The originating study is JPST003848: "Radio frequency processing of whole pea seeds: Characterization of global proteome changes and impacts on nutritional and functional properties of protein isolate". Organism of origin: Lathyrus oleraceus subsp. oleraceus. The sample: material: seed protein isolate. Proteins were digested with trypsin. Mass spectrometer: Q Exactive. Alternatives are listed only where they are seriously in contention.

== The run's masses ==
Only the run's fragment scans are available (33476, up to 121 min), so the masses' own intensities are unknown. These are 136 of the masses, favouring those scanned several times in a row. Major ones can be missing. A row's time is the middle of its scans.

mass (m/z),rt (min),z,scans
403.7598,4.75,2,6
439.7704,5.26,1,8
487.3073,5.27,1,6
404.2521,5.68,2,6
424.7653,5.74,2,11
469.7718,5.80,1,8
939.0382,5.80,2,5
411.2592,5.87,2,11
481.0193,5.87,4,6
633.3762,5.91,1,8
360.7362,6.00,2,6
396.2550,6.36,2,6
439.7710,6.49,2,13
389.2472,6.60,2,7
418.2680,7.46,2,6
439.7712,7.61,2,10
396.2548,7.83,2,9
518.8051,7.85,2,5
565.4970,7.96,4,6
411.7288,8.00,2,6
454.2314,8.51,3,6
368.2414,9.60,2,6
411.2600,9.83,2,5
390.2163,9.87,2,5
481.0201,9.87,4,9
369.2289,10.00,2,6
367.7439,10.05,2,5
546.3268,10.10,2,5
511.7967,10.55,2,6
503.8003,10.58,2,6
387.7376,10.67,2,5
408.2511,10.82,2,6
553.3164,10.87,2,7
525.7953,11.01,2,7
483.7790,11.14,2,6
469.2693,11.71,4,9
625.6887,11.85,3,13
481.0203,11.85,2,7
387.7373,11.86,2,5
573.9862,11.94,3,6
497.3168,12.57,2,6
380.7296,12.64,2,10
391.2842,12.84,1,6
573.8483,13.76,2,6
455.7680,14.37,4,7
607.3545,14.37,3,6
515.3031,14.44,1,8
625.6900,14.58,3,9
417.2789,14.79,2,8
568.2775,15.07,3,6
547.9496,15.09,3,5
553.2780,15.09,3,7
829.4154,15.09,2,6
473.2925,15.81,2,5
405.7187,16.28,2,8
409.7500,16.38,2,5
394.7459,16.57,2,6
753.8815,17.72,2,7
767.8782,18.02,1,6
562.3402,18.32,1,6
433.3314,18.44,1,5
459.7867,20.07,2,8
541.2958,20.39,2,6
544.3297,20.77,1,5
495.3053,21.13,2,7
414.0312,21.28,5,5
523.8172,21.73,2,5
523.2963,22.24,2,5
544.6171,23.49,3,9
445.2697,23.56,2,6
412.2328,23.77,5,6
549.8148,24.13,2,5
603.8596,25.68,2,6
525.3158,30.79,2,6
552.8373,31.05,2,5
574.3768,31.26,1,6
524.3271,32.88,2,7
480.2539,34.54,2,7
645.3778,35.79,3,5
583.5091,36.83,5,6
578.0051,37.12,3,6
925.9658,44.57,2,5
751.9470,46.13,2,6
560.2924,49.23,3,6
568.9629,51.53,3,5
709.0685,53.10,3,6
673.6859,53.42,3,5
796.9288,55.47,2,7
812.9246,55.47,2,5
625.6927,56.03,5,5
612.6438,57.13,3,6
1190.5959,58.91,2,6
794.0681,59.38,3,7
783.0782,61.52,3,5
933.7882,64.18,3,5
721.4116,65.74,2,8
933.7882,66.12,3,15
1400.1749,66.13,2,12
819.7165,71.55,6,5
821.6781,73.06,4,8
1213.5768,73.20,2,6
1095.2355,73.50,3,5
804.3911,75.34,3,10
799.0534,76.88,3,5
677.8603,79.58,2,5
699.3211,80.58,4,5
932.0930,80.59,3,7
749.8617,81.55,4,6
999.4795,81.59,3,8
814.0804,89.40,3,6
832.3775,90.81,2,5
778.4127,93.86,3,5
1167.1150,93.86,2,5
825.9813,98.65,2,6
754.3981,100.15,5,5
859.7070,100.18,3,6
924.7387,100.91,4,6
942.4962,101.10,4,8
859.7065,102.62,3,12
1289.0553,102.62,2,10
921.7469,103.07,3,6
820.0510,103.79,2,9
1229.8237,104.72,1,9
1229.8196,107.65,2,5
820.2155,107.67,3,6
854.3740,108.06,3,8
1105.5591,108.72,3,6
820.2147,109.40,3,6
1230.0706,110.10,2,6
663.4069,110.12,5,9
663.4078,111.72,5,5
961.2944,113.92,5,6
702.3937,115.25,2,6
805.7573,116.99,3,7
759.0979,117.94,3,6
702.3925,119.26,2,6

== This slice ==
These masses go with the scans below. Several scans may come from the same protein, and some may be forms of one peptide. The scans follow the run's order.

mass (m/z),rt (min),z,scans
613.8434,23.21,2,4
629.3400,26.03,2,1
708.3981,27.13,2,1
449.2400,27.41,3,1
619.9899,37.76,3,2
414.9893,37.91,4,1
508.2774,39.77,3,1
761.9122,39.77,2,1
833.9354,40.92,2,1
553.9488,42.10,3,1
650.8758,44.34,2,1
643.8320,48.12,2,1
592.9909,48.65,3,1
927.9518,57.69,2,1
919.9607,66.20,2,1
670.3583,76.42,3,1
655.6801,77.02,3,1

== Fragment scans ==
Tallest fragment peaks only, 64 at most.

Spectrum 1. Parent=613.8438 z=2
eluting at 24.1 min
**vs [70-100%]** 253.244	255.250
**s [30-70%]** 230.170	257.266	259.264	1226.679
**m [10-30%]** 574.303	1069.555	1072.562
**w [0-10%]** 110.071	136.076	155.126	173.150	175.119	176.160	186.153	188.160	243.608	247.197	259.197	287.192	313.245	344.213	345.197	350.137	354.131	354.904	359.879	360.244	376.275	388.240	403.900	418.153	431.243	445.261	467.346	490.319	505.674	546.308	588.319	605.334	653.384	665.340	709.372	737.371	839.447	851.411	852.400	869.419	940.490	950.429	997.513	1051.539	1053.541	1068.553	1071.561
Proposed sequence: [TMT6plex]-GTGEYNK[TMT6plex] - highly likely
Source protein: Peptide-methionine (R)-S-oxide reductase (KIW84_014995, A0A9D5H0B9)
Peaks accounted for: 376.275 (y1), 490.319 (y2), 653.384 (y3), 839.447 (y5), 940.490 (y6), 287.192 (b1), 388.240 (b2), 445.261 (b3), 574.303 (b4), 737.371 (b5), 851.411 (b6), 259.197 (a1), 360.244 (a2), 546.308 (a4), 709.372 (a5), 605.334 (parent-NH3++), 1226.679 (parent), 136.076 (imm. Y), 230.170 (cleaved tag)

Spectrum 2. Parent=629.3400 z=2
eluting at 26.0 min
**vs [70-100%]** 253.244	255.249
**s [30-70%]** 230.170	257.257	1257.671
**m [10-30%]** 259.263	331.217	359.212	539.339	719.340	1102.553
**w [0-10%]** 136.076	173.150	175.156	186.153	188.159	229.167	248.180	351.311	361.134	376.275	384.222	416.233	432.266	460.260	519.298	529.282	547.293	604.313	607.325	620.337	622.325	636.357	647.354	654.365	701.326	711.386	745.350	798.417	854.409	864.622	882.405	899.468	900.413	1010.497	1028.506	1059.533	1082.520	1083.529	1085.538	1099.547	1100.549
Proposed sequence: [TMT6plex]-ETSGDYK[TMT6plex] - almost certain
Source protein: Annexin (KIW84_056064, A0A9D4WX61)
Peaks accounted for: 376.275 (y1), 539.339 (y2), 654.365 (y3), 711.386 (y4), 798.417 (y5), 899.468 (y6), 359.212 (b1), 460.260 (b2), 547.293 (b3), 604.313 (b4), 719.340 (b5), 882.405 (b6), 636.357 (y3-H2O), 529.282 (b3-H2O), 701.326 (b5-H2O), 331.217 (a1), 432.266 (a2), 519.298 (a3), 854.409 (a6), 620.337 (parent-H2O++), 1257.671 (parent), 361.134 (internal-TSGD), 136.076 (imm. Y), 230.170 (cleaved tag)

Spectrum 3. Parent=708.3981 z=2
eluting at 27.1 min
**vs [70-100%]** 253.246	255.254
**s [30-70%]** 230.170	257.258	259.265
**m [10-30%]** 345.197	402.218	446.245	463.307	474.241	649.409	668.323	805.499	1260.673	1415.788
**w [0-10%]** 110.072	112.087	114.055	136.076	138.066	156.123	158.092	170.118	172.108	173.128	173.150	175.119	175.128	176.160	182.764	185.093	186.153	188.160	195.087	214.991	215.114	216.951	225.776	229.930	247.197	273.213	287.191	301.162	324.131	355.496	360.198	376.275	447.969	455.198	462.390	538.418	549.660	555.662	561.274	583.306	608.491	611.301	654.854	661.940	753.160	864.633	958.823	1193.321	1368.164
Proposed sequence: [TMT6plex]-DEHGVSVSK[TMT6plex] - almost certain
Source protein: Annexin (KIW84_056064, A0A9D4WX61)
Peaks accounted for: 376.275 (y1), 463.307 (y2), 649.409 (y4), 805.499 (y6), 345.197 (b1), 474.241 (b2), 611.301 (b3), 668.323 (b4), 446.245 (a2), 583.306 (a3), 1415.788 (parent), 110.072 (imm. H), 230.170 (cleaved tag)

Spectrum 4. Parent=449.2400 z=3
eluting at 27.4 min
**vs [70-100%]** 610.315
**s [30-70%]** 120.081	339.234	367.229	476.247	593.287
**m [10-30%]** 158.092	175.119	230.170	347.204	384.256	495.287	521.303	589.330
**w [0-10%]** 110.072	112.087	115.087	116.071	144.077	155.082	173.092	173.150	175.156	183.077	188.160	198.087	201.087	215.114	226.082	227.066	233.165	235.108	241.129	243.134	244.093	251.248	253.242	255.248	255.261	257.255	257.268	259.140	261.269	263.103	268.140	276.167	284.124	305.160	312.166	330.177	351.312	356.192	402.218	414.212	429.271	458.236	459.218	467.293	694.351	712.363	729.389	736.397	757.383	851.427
Proposed sequence: [TMT6plex]-HQDFIEATR - almost certain
Source protein: Aspartic proteinase (KIW84_030721, A0A9D4XQI1)
Peaks accounted for: 175.119 (y1), 276.167 (y2), 347.204 (y3), 476.247 (y4), 589.330 (y5), 736.397 (y6), 851.427 (y7), 367.229 (b1), 495.287 (b2), 610.315 (b3), 757.383 (b4), 158.092 (y1-NH3), 259.140 (y2-NH3), 330.177 (y3-NH3), 458.236 (y4-H2O), 459.218 (y4-NH3), 593.287 (b3-NH3), 339.234 (a1), 467.293 (a2), 729.389 (a4), 155.082 (internal-AT-H2O), 173.092 (internal-AT), 183.077 (internal-EA-H2O), 201.087 (internal-EA), 235.108 (internal-DF-CO), 243.134 (internal-IE), 244.093 (internal-QD), 263.103 (internal-DF), 110.072 (imm. H), 112.087 (imm. R-NH3), 120.081 (imm. F), 230.170 (cleaved tag)

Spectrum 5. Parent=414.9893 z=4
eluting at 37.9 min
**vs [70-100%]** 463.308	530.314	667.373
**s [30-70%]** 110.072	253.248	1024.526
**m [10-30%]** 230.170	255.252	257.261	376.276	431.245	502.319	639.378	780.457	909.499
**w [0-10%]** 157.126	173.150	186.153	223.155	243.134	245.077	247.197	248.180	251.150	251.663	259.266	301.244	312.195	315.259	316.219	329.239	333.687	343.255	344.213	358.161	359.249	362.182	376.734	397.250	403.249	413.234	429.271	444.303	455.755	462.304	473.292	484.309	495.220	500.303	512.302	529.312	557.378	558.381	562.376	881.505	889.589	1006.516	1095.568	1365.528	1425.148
Proposed sequence: [TMT6plex]-NSVHLEDAVSK[TMT6plex] - almost certain
Source protein: Annexin (KIW84_056064, A0A9D4WX61)
Peaks accounted for: 376.276 (y1), 463.308 (y2), 562.376 (y3), 344.213 (b1), 431.245 (b2), 530.314 (b3), 667.373 (b4), 780.457 (b5), 909.499 (b6), 1024.526 (b7), 1095.568 (b8), 359.249 (y1-NH3), 223.155 (y2-H2O++), 413.234 (b2-H2O), 512.302 (b3-H2O), 1006.516 (b7-H2O), 316.219 (a1), 403.249 (a2), 502.319 (a3), 639.378 (a4), 881.505 (a6), 243.134 (internal-LE), 245.077 (internal-ED), 251.150 (internal-HL), 358.161 (internal-LED), 495.220 (internal-HLED), 110.072 (imm. H), 230.170 (cleaved tag)

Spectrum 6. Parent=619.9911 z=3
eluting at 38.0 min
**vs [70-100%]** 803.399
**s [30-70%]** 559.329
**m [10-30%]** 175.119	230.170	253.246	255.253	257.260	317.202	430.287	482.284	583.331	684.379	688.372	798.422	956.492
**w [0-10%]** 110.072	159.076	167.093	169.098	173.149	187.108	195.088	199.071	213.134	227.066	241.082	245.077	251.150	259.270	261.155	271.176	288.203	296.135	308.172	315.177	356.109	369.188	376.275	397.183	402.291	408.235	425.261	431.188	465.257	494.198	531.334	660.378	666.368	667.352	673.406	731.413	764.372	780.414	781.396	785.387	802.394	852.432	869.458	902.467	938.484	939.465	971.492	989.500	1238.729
Proposed sequence: [TMT6plex]-SIEEDVSANTTGHLR - almost certain
Source protein: Annexin (KIW84_056064, A0A9D4WX61)
Peaks accounted for: 175.119 (y1), 288.203 (y2), 425.261 (y3), 213.134 (y3++), 482.284 (y4), 583.331 (y5), 684.379 (y6), 798.422 (y7), 869.458 (y8), 956.492 (y9), 317.202 (b1), 430.287 (b2), 559.329 (b3), 688.372 (b4), 803.399 (b5), 902.467 (b6), 989.500 (b7), 271.176 (y2-NH3), 408.235 (y3-NH3), 465.257 (y4-NH3), 666.368 (y6-H2O), 667.352 (y6-NH3), 780.414 (y7-H2O), 781.396 (y7-NH3), 852.432 (y8-NH3), 938.484 (y9-H2O), 939.465 (y9-NH3), 785.387 (b5-H2O), 971.492 (b7-H2O), 402.291 (a2), 531.334 (a3), 660.378 (a4), 159.076 (internal-SA), 167.093 (internal-GH-CO), 169.098 (internal-VS-H2O), 187.108 (internal-VS), 195.088 (internal-GH), 227.066 (internal-ED-H2O), 245.077 (internal-ED), 251.150 (internal-HL), 296.135 (internal-TGH), 308.172 (internal-GHL), 397.183 (internal-TTGH), 110.072 (imm. H), 230.170 (cleaved tag)

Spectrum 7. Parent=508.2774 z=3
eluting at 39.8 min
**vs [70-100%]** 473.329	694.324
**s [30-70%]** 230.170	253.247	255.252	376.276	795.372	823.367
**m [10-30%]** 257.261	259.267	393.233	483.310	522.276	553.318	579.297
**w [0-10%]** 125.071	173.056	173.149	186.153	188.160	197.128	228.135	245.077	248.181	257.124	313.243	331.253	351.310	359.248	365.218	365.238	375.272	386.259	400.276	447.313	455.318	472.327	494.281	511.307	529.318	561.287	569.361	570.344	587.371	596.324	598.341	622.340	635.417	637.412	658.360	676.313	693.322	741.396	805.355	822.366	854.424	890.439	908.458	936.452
Proposed sequence: [TMT6plex]-YEGDEINPK[TMT6plex] - almost certain
Source protein: Annexin (KIW84_056064, A0A9D4WX61)
Peaks accounted for: 376.276 (y1), 473.329 (y2), 587.371 (y3), 393.233 (b1), 522.276 (b2), 579.297 (b3), 694.324 (b4), 823.367 (b5), 936.452 (b6), 359.248 (y1-NH3), 455.318 (y2-H2O), 569.361 (y3-H2O), 570.344 (y3-NH3), 561.287 (b3-H2O), 676.313 (b4-H2O), 805.355 (b5-H2O), 365.238 (a1), 494.281 (a2), 795.372 (a5), 908.458 (a6), 173.056 (internal-GD), 228.135 (internal-IN), 245.077 (internal-DE), 230.170 (cleaved tag)

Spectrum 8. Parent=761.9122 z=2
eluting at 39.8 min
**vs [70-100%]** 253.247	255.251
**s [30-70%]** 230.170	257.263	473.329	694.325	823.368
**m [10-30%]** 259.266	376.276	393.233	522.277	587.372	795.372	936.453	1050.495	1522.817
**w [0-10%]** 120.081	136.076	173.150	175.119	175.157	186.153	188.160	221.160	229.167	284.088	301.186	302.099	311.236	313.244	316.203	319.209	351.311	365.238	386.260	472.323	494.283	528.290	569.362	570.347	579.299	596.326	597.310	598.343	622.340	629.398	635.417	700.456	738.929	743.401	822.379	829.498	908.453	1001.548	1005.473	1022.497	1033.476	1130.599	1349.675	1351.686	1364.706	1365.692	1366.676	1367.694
Same neutral mass as scan 7, at another charge and at about the same time. Recurring here: that scan's b2, b3, b4, b5, b6, y1, y2 and y3.
Proposed sequence: [TMT6plex]-YEGDEINPK[TMT6plex] - almost certain
Source protein: Annexin (KIW84_056064, A0A9D4WX61)
Peaks accounted for: 376.276 (y1), 473.329 (y2), 587.372 (y3), 700.456 (y4), 829.498 (y5), 1001.548 (y7), 1130.599 (y8), 393.233 (b1), 522.277 (b2), 579.299 (b3), 694.325 (b4), 823.368 (b5), 936.453 (b6), 1050.495 (b7), 569.362 (y3-H2O), 570.347 (y3-NH3), 1033.476 (b7-NH3), 365.238 (a1), 494.283 (a2), 795.372 (a5), 908.453 (a6), 1022.497 (a7), 1522.817 (parent), 284.088 (internal-EGD-H2O), 302.099 (internal-EGD), 136.076 (imm. Y), 230.170 (cleaved tag)

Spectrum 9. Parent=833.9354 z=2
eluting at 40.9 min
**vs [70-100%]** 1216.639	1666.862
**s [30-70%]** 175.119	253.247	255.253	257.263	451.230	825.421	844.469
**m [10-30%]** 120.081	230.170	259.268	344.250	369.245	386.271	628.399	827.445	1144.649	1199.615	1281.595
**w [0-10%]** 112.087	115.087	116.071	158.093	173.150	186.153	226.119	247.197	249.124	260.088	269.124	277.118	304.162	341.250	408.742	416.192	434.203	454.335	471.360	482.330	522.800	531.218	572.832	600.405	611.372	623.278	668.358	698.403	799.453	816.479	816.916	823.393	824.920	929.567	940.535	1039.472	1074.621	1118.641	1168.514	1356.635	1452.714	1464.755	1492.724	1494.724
Proposed sequence: [TMT6plex]-RLESEISGDFER - almost certain
Source protein: Annexin (KIW84_056064, A0A9D4WX61)
Peaks accounted for: 175.119 (y1), 304.162 (y2), 451.230 (y3), 623.278 (y5), 823.393 (y7), 1039.472 (y9), 1168.514 (y10), 1281.595 (y11), 386.271 (b1), 628.399 (b3), 844.469 (b5), 522.800 (b7++), 1216.639 (b9), 158.093 (y1-NH3), 434.203 (y3-NH3), 482.330 (b2-NH3), 611.372 (b3-NH3), 698.403 (b4-NH3), 827.445 (b5-NH3), 940.535 (b6-NH3), 1199.615 (b9-NH3), 471.360 (a2), 600.405 (a3), 816.479 (a5), 824.920 (parent-H2O++), 825.421 (parent-NH3++), 1666.862 (parent), 249.124 (internal-FE-CO), 260.088 (internal-SGD), 277.118 (internal-FE), 112.087 (imm. R-NH3), 120.081 (imm. F), 230.170 (cleaved tag)

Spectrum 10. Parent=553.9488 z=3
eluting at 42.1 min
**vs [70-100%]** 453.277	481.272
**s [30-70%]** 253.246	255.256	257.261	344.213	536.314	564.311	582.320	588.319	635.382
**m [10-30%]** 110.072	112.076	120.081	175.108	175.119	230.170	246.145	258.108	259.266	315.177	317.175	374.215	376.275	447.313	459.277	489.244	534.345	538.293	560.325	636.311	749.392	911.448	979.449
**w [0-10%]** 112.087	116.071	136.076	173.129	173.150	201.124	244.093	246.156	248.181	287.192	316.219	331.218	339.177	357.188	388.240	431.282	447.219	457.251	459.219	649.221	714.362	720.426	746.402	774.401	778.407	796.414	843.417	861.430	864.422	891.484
Proposed sequence: [TMT6plex]-GGHTVDDIFDQAR - almost certain
Source protein: Uncharacterized protein (KIW84_020804, A0A9D5B4K5)
Peaks accounted for: 175.119 (y1), 246.156 (y2), 374.215 (y3), 489.244 (y4), 636.311 (y5), 749.392 (y6), 864.422 (y7), 979.449 (y8), 287.192 (b1), 344.213 (b2), 481.272 (b3), 582.320 (b4), 796.414 (b6), 911.448 (b7), 357.188 (y3-NH3), 564.311 (b4-H2O), 778.407 (b6-H2O), 447.219 (b7-H2O++), 316.219 (a2), 453.277 (a3), 173.129 (internal-TV-CO), 201.124 (internal-TV), 244.093 (internal-DQ), 110.072 (imm. H), 112.087 (imm. R-NH3), 120.081 (imm. F), 230.170 (cleaved tag)

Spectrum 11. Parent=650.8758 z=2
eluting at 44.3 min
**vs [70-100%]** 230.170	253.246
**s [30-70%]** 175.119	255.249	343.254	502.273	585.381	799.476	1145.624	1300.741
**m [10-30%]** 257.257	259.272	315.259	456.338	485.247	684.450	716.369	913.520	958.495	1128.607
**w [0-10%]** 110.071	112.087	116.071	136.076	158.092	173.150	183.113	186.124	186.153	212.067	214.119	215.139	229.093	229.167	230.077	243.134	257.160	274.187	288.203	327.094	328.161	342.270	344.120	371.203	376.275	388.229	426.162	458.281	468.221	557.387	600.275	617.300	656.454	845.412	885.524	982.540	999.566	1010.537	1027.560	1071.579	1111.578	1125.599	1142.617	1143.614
Proposed sequence: [TMT6plex]-IIEVDNNVR - almost certain
Source protein: Protein transport protein Sec61 subunit alpha (KIW84_042921, A0A9D4XFV2)
Peaks accounted for: 175.119 (y1), 274.187 (y2), 388.229 (y3), 502.273 (y4), 617.300 (y5), 716.369 (y6), 845.412 (y7), 958.495 (y8), 343.254 (b1), 456.338 (b2), 585.381 (b3), 684.450 (b4), 799.476 (b5), 913.520 (b6), 1027.560 (b7), 158.092 (y1-NH3), 257.160 (y2-NH3), 371.203 (y3-NH3), 485.247 (y4-NH3), 600.275 (y5-NH3), 1010.537 (b7-NH3), 315.259 (a1), 557.387 (a3), 656.454 (a4), 885.524 (a6), 999.566 (a7), 1300.741 (parent), 186.124 (internal-NV-CO), 214.119 (internal-NV), 215.139 (internal-IE-CO), 229.093 (internal-NN), 230.077 (internal-DN), 243.134 (internal-IE), 328.161 (internal-NNV), 344.120 (internal-DNN), 112.087 (imm. R-NH3), 230.170 (cleaved tag)

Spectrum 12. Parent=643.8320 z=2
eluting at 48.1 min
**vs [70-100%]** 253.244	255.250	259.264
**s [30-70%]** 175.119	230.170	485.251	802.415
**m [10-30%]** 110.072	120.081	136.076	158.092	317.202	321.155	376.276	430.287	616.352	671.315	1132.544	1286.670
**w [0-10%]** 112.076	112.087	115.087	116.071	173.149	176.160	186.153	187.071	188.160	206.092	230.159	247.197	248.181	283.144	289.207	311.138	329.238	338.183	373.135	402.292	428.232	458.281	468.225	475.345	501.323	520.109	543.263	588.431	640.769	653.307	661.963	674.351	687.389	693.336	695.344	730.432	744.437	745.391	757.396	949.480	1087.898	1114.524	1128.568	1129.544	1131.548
Proposed sequence: [TMT6plex]-SLADADFYR - almost certain
Source protein: Band 7 domain-containing protein (KIW84_073447, A0A9D4VQ17)
Peaks accounted for: 175.119 (y1), 338.183 (y2), 485.251 (y3), 671.315 (y5), 317.202 (b1), 430.287 (b2), 501.323 (b3), 616.352 (b4), 687.389 (b5), 802.415 (b6), 949.480 (b7), 158.092 (y1-NH3), 321.155 (y2-NH3), 468.225 (y3-NH3), 653.307 (y5-H2O), 289.207 (a1), 402.292 (a2), 373.135 (internal-ADAD), 112.087 (imm. R-NH3), 120.081 (imm. F), 136.076 (imm. Y), 230.170 (cleaved tag)

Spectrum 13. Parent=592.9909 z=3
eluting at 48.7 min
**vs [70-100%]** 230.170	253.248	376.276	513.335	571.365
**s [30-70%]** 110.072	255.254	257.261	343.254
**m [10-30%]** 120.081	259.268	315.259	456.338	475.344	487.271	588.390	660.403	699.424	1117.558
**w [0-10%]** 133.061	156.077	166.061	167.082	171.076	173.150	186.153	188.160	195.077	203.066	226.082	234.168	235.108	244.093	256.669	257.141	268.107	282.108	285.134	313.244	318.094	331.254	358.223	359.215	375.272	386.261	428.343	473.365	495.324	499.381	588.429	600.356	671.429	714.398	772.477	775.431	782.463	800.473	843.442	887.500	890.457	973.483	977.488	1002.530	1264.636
Proposed sequence: [TMT6plex]-LLDQTSDDFHK[TMT6plex] - almost certain
Source protein: Annexin (KIW84_056064, A0A9D4WX61)
Peaks accounted for: 376.276 (y1), 513.335 (y2), 660.403 (y3), 775.431 (y4), 890.457 (y5), 977.488 (y6), 343.254 (b1), 456.338 (b2), 571.365 (b3), 699.424 (b4), 800.473 (b5), 887.500 (b6), 1002.530 (b7), 1117.558 (b8), 1264.636 (b9), 495.324 (y2-H2O), 782.463 (b5-H2O), 315.259 (a1), 428.343 (a2), 671.429 (a4), 772.477 (a5), 203.066 (internal-SD), 244.093 (internal-DQ), 257.141 (internal-FH-CO), 285.134 (internal-FH), 318.094 (internal-SDD), 110.072 (imm. H), 120.081 (imm. F), 230.170 (cleaved tag)
Looks chimeric with: [TMT6plex]-QEINEENVIVK[TMT6plex], 3+, precursor 591.68. Ions: 475.344 (y2), 487.271 (b2), 588.429 (y3), 600.356 (b3), 714.398 (b4), 843.442 (b5)

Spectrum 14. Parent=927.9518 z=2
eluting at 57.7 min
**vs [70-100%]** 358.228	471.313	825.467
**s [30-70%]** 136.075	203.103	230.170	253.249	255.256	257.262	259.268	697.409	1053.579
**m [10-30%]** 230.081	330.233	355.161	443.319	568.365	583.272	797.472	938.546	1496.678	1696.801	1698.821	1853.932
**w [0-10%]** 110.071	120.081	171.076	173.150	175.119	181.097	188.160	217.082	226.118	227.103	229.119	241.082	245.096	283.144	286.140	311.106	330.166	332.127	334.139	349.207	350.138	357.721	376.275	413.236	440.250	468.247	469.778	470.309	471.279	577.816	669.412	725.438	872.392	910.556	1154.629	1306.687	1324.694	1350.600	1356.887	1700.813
Proposed sequence: [TMT6plex]-QLPEQIDTSTYM[Oxidation]PS - almost certain
Source protein: RNA helicase (KIW84_051027, A0A9D5ACY9)
Peaks accounted for: 203.103 (y2), 350.138 (y3), 358.228 (b1), 471.313 (b2), 568.365 (b3), 697.409 (b4), 825.467 (b5), 938.546 (b6), 1053.579 (b7), 1154.629 (b8), 286.140 (y3-CH4SO), 332.127 (y3-H2O), 1324.694 (b10-H2O), 330.233 (a1), 443.319 (a2), 669.412 (a4), 797.472 (a5), 910.556 (a6), 217.082 (internal-DT), 227.103 (internal-PE), 229.119 (internal-ID), 245.096 (internal-M[Oxidation]P), 311.106 (internal-YM[Oxidation]), 330.166 (internal-IDT), 355.161 (internal-PEQ), 468.247 (internal-LPEQ), 583.272 (internal-PEQID), 136.075 (imm. Y), 230.170 (cleaved tag)

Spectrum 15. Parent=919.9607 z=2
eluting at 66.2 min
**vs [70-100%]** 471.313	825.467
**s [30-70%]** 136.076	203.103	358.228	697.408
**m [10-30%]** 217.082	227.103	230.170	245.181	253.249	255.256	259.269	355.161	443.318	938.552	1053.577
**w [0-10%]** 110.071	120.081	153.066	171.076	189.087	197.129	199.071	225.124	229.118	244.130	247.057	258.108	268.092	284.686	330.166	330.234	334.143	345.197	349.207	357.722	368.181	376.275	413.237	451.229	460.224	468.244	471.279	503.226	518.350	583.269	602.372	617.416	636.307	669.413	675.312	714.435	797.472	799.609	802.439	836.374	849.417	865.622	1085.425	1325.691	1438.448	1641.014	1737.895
Compared with scan 14, this peptide measures about 15.98 Da lighter. The peaks in common include scan 14's b1, b2, b4, b5, b6, b7 and y2.
Proposed sequence: [TMT6plex]-QLPEQIDTSTYMPS - almost certain
Source protein: RNA helicase (KIW84_051027, A0A9D5ACY9)
Peaks accounted for: 203.103 (y2), 334.143 (y3), 358.228 (b1), 471.313 (b2), 697.408 (b4), 825.467 (b5), 938.552 (b6), 1053.577 (b7), 330.234 (a1), 443.318 (a2), 669.413 (a4), 797.472 (a5), 171.076 (internal-TS-H2O), 189.087 (internal-TS), 199.071 (internal-DT-H2O), 217.082 (internal-DT), 227.103 (internal-PE), 229.118 (internal-ID), 258.108 (internal-EQ), 330.166 (internal-IDT), 355.161 (internal-PEQ), 468.244 (internal-LPEQ), 583.269 (internal-PEQID), 136.076 (imm. Y), 230.170 (cleaved tag)

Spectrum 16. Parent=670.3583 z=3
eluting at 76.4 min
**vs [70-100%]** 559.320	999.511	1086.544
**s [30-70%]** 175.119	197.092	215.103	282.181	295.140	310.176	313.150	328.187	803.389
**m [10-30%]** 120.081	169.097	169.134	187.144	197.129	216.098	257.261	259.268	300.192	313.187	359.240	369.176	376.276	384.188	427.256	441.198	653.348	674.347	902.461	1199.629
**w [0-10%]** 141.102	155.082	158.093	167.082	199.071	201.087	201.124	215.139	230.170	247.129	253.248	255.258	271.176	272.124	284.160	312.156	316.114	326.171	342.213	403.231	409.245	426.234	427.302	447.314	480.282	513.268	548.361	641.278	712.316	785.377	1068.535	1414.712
Proposed sequence: [Acetyl]-ATIVAPSQISPVEDAEALR - almost certain
Source protein: Annexin (KIW84_056064, A0A9D4WX61)
Peaks accounted for: 175.119 (y1), 359.240 (y3), 559.320 (y5), 674.347 (y6), 803.389 (y7), 902.461 (y8), 999.511 (y9), 1086.544 (y10), 1199.629 (y11), 1414.712 (y13), 215.103 (b2), 328.187 (b3), 427.256 (b4), 158.093 (y1-NH3), 271.176 (y2-NH3), 342.213 (y3-NH3), 785.377 (y7-H2O), 1068.535 (y10-H2O), 197.092 (b2-H2O), 310.176 (b3-H2O), 409.245 (b4-H2O), 480.282 (b5-H2O), 300.192 (a3), 141.102 (internal-AP-CO), 169.097 (internal-AP), 169.134 (internal-PV-CO), 187.144 (internal-TI-CO), 197.129 (internal-PV), 201.087 (internal-AE), 201.124 (internal-IS), 215.139 (internal-TI), 216.098 (internal-SQ), 272.124 (internal-AEA), 284.160 (internal-SPV), 295.140 (internal-PSQ-H2O), 313.150 (internal-PSQ), 316.114 (internal-EDA), 326.171 (internal-PVE), 384.188 (internal-APSQ), 426.234 (internal-PSQI), 441.198 (internal-PVED), 513.268 (internal-PSQIS), 641.278 (internal-PVEDAE)

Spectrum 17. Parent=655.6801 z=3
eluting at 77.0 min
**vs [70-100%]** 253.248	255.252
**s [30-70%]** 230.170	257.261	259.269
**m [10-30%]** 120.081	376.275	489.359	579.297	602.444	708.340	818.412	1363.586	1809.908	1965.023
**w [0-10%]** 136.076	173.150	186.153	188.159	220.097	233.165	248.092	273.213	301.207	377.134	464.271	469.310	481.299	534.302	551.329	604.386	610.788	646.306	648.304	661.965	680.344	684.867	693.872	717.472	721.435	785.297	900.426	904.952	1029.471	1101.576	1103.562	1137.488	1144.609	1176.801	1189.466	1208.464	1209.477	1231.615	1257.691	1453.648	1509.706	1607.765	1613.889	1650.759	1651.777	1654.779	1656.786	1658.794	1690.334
Proposed sequence: [TMT6plex]-AYDELFEEDLLK[TMT6plex] and a sodium ion in place of a proton (+21.982 Da), position not fixed by the fragments - highly likely
Source protein: Annexin (KIW84_056064, A0A9D4WX61)
Peaks accounted for: 376.275 (y1), 489.359 (y2), 602.444 (y3), 717.472 (y4), 1144.609 (y7), 1257.691 (y8), 693.872 (y9++), 301.207 (b1), 464.271 (b2), 579.297 (b3), 708.340 (b4), 1363.586 (b9), 684.867 (y9-H2O++), 273.213 (a1), 680.344 (a4), 1965.023 (parent), 120.081 (imm. F), 136.076 (imm. Y), 230.170 (cleaved tag)

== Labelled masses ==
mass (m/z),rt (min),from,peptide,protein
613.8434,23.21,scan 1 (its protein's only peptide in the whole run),[TMT6plex]-GTGEYNK[TMT6plex],Peptide-methionine (R)-S-oxide reductase (A0A9D5H0B9) (rests on one peptide)
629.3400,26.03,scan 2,[TMT6plex]-ETSGDYK[TMT6plex],Annexin (A0A9D4WX61)
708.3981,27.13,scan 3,[TMT6plex]-DEHGVSVSK[TMT6plex],Annexin (A0A9D4WX61)
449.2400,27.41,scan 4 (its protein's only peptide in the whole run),[TMT6plex]-HQDFIEATR,Aspartic proteinase (A0A9D4XQI1) (rests on one peptide)
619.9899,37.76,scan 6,[TMT6plex]-SIEEDVSANTTGHLR,Annexin (A0A9D4WX61)
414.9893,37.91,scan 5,[TMT6plex]-NSVHLEDAVSK[TMT6plex],Annexin (A0A9D4WX61)
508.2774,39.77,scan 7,[TMT6plex]-YEGDEINPK[TMT6plex],Annexin (A0A9D4WX61)
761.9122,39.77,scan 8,[TMT6plex]-YEGDEINPK[TMT6plex],Annexin (A0A9D4WX61)
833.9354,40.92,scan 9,[TMT6plex]-RLESEISGDFER,Annexin (A0A9D4WX61)
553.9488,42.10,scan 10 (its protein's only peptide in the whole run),[TMT6plex]-GGHTVDDIFDQAR,Uncharacterized protein (A0A9D5B4K5) (rests on one peptide)
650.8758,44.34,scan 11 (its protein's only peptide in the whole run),[TMT6plex]-IIEVDNNVR,Protein transport protein Sec61 subunit alpha (A0A9D4XFV2) (rests on one peptide)
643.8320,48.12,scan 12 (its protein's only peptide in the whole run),[TMT6plex]-SLADADFYR,Band 7 domain-containing protein (A0A9D4VQ17) (rests on one peptide)
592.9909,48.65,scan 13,[TMT6plex]-LLDQTSDDFHK[TMT6plex],Annexin (A0A9D4WX61)
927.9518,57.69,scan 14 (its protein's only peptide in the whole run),[TMT6plex]-QLPEQIDTSTYM[Oxidation]PS,RNA helicase (A0A9D5ACY9) (rests on one peptide)
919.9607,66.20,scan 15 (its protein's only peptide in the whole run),[TMT6plex]-QLPEQIDTSTYMPS,RNA helicase (A0A9D5ACY9) (rests on one peptide)
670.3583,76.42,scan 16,[Acetyl]-ATIVAPSQISPVEDAEALR,Annexin (A0A9D4WX61)
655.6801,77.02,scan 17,"[TMT6plex]-AYDELFEEDLLK[TMT6plex], carrying a sodium ion in place of a proton (+21.982 Da) at an undetermined site",Annexin (A0A9D4WX61)

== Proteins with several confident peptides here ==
- Scans 2, 3, 5, 6, 7, 8, 9, 13, 16 and 17: 9 peptides of Annexin (KIW84_056064, A0A9D4WX61). These scans cover residues 2-20, 51-74, 131-145, 157-165, 210-218, 220-230 and 287-304 of its 315 residues.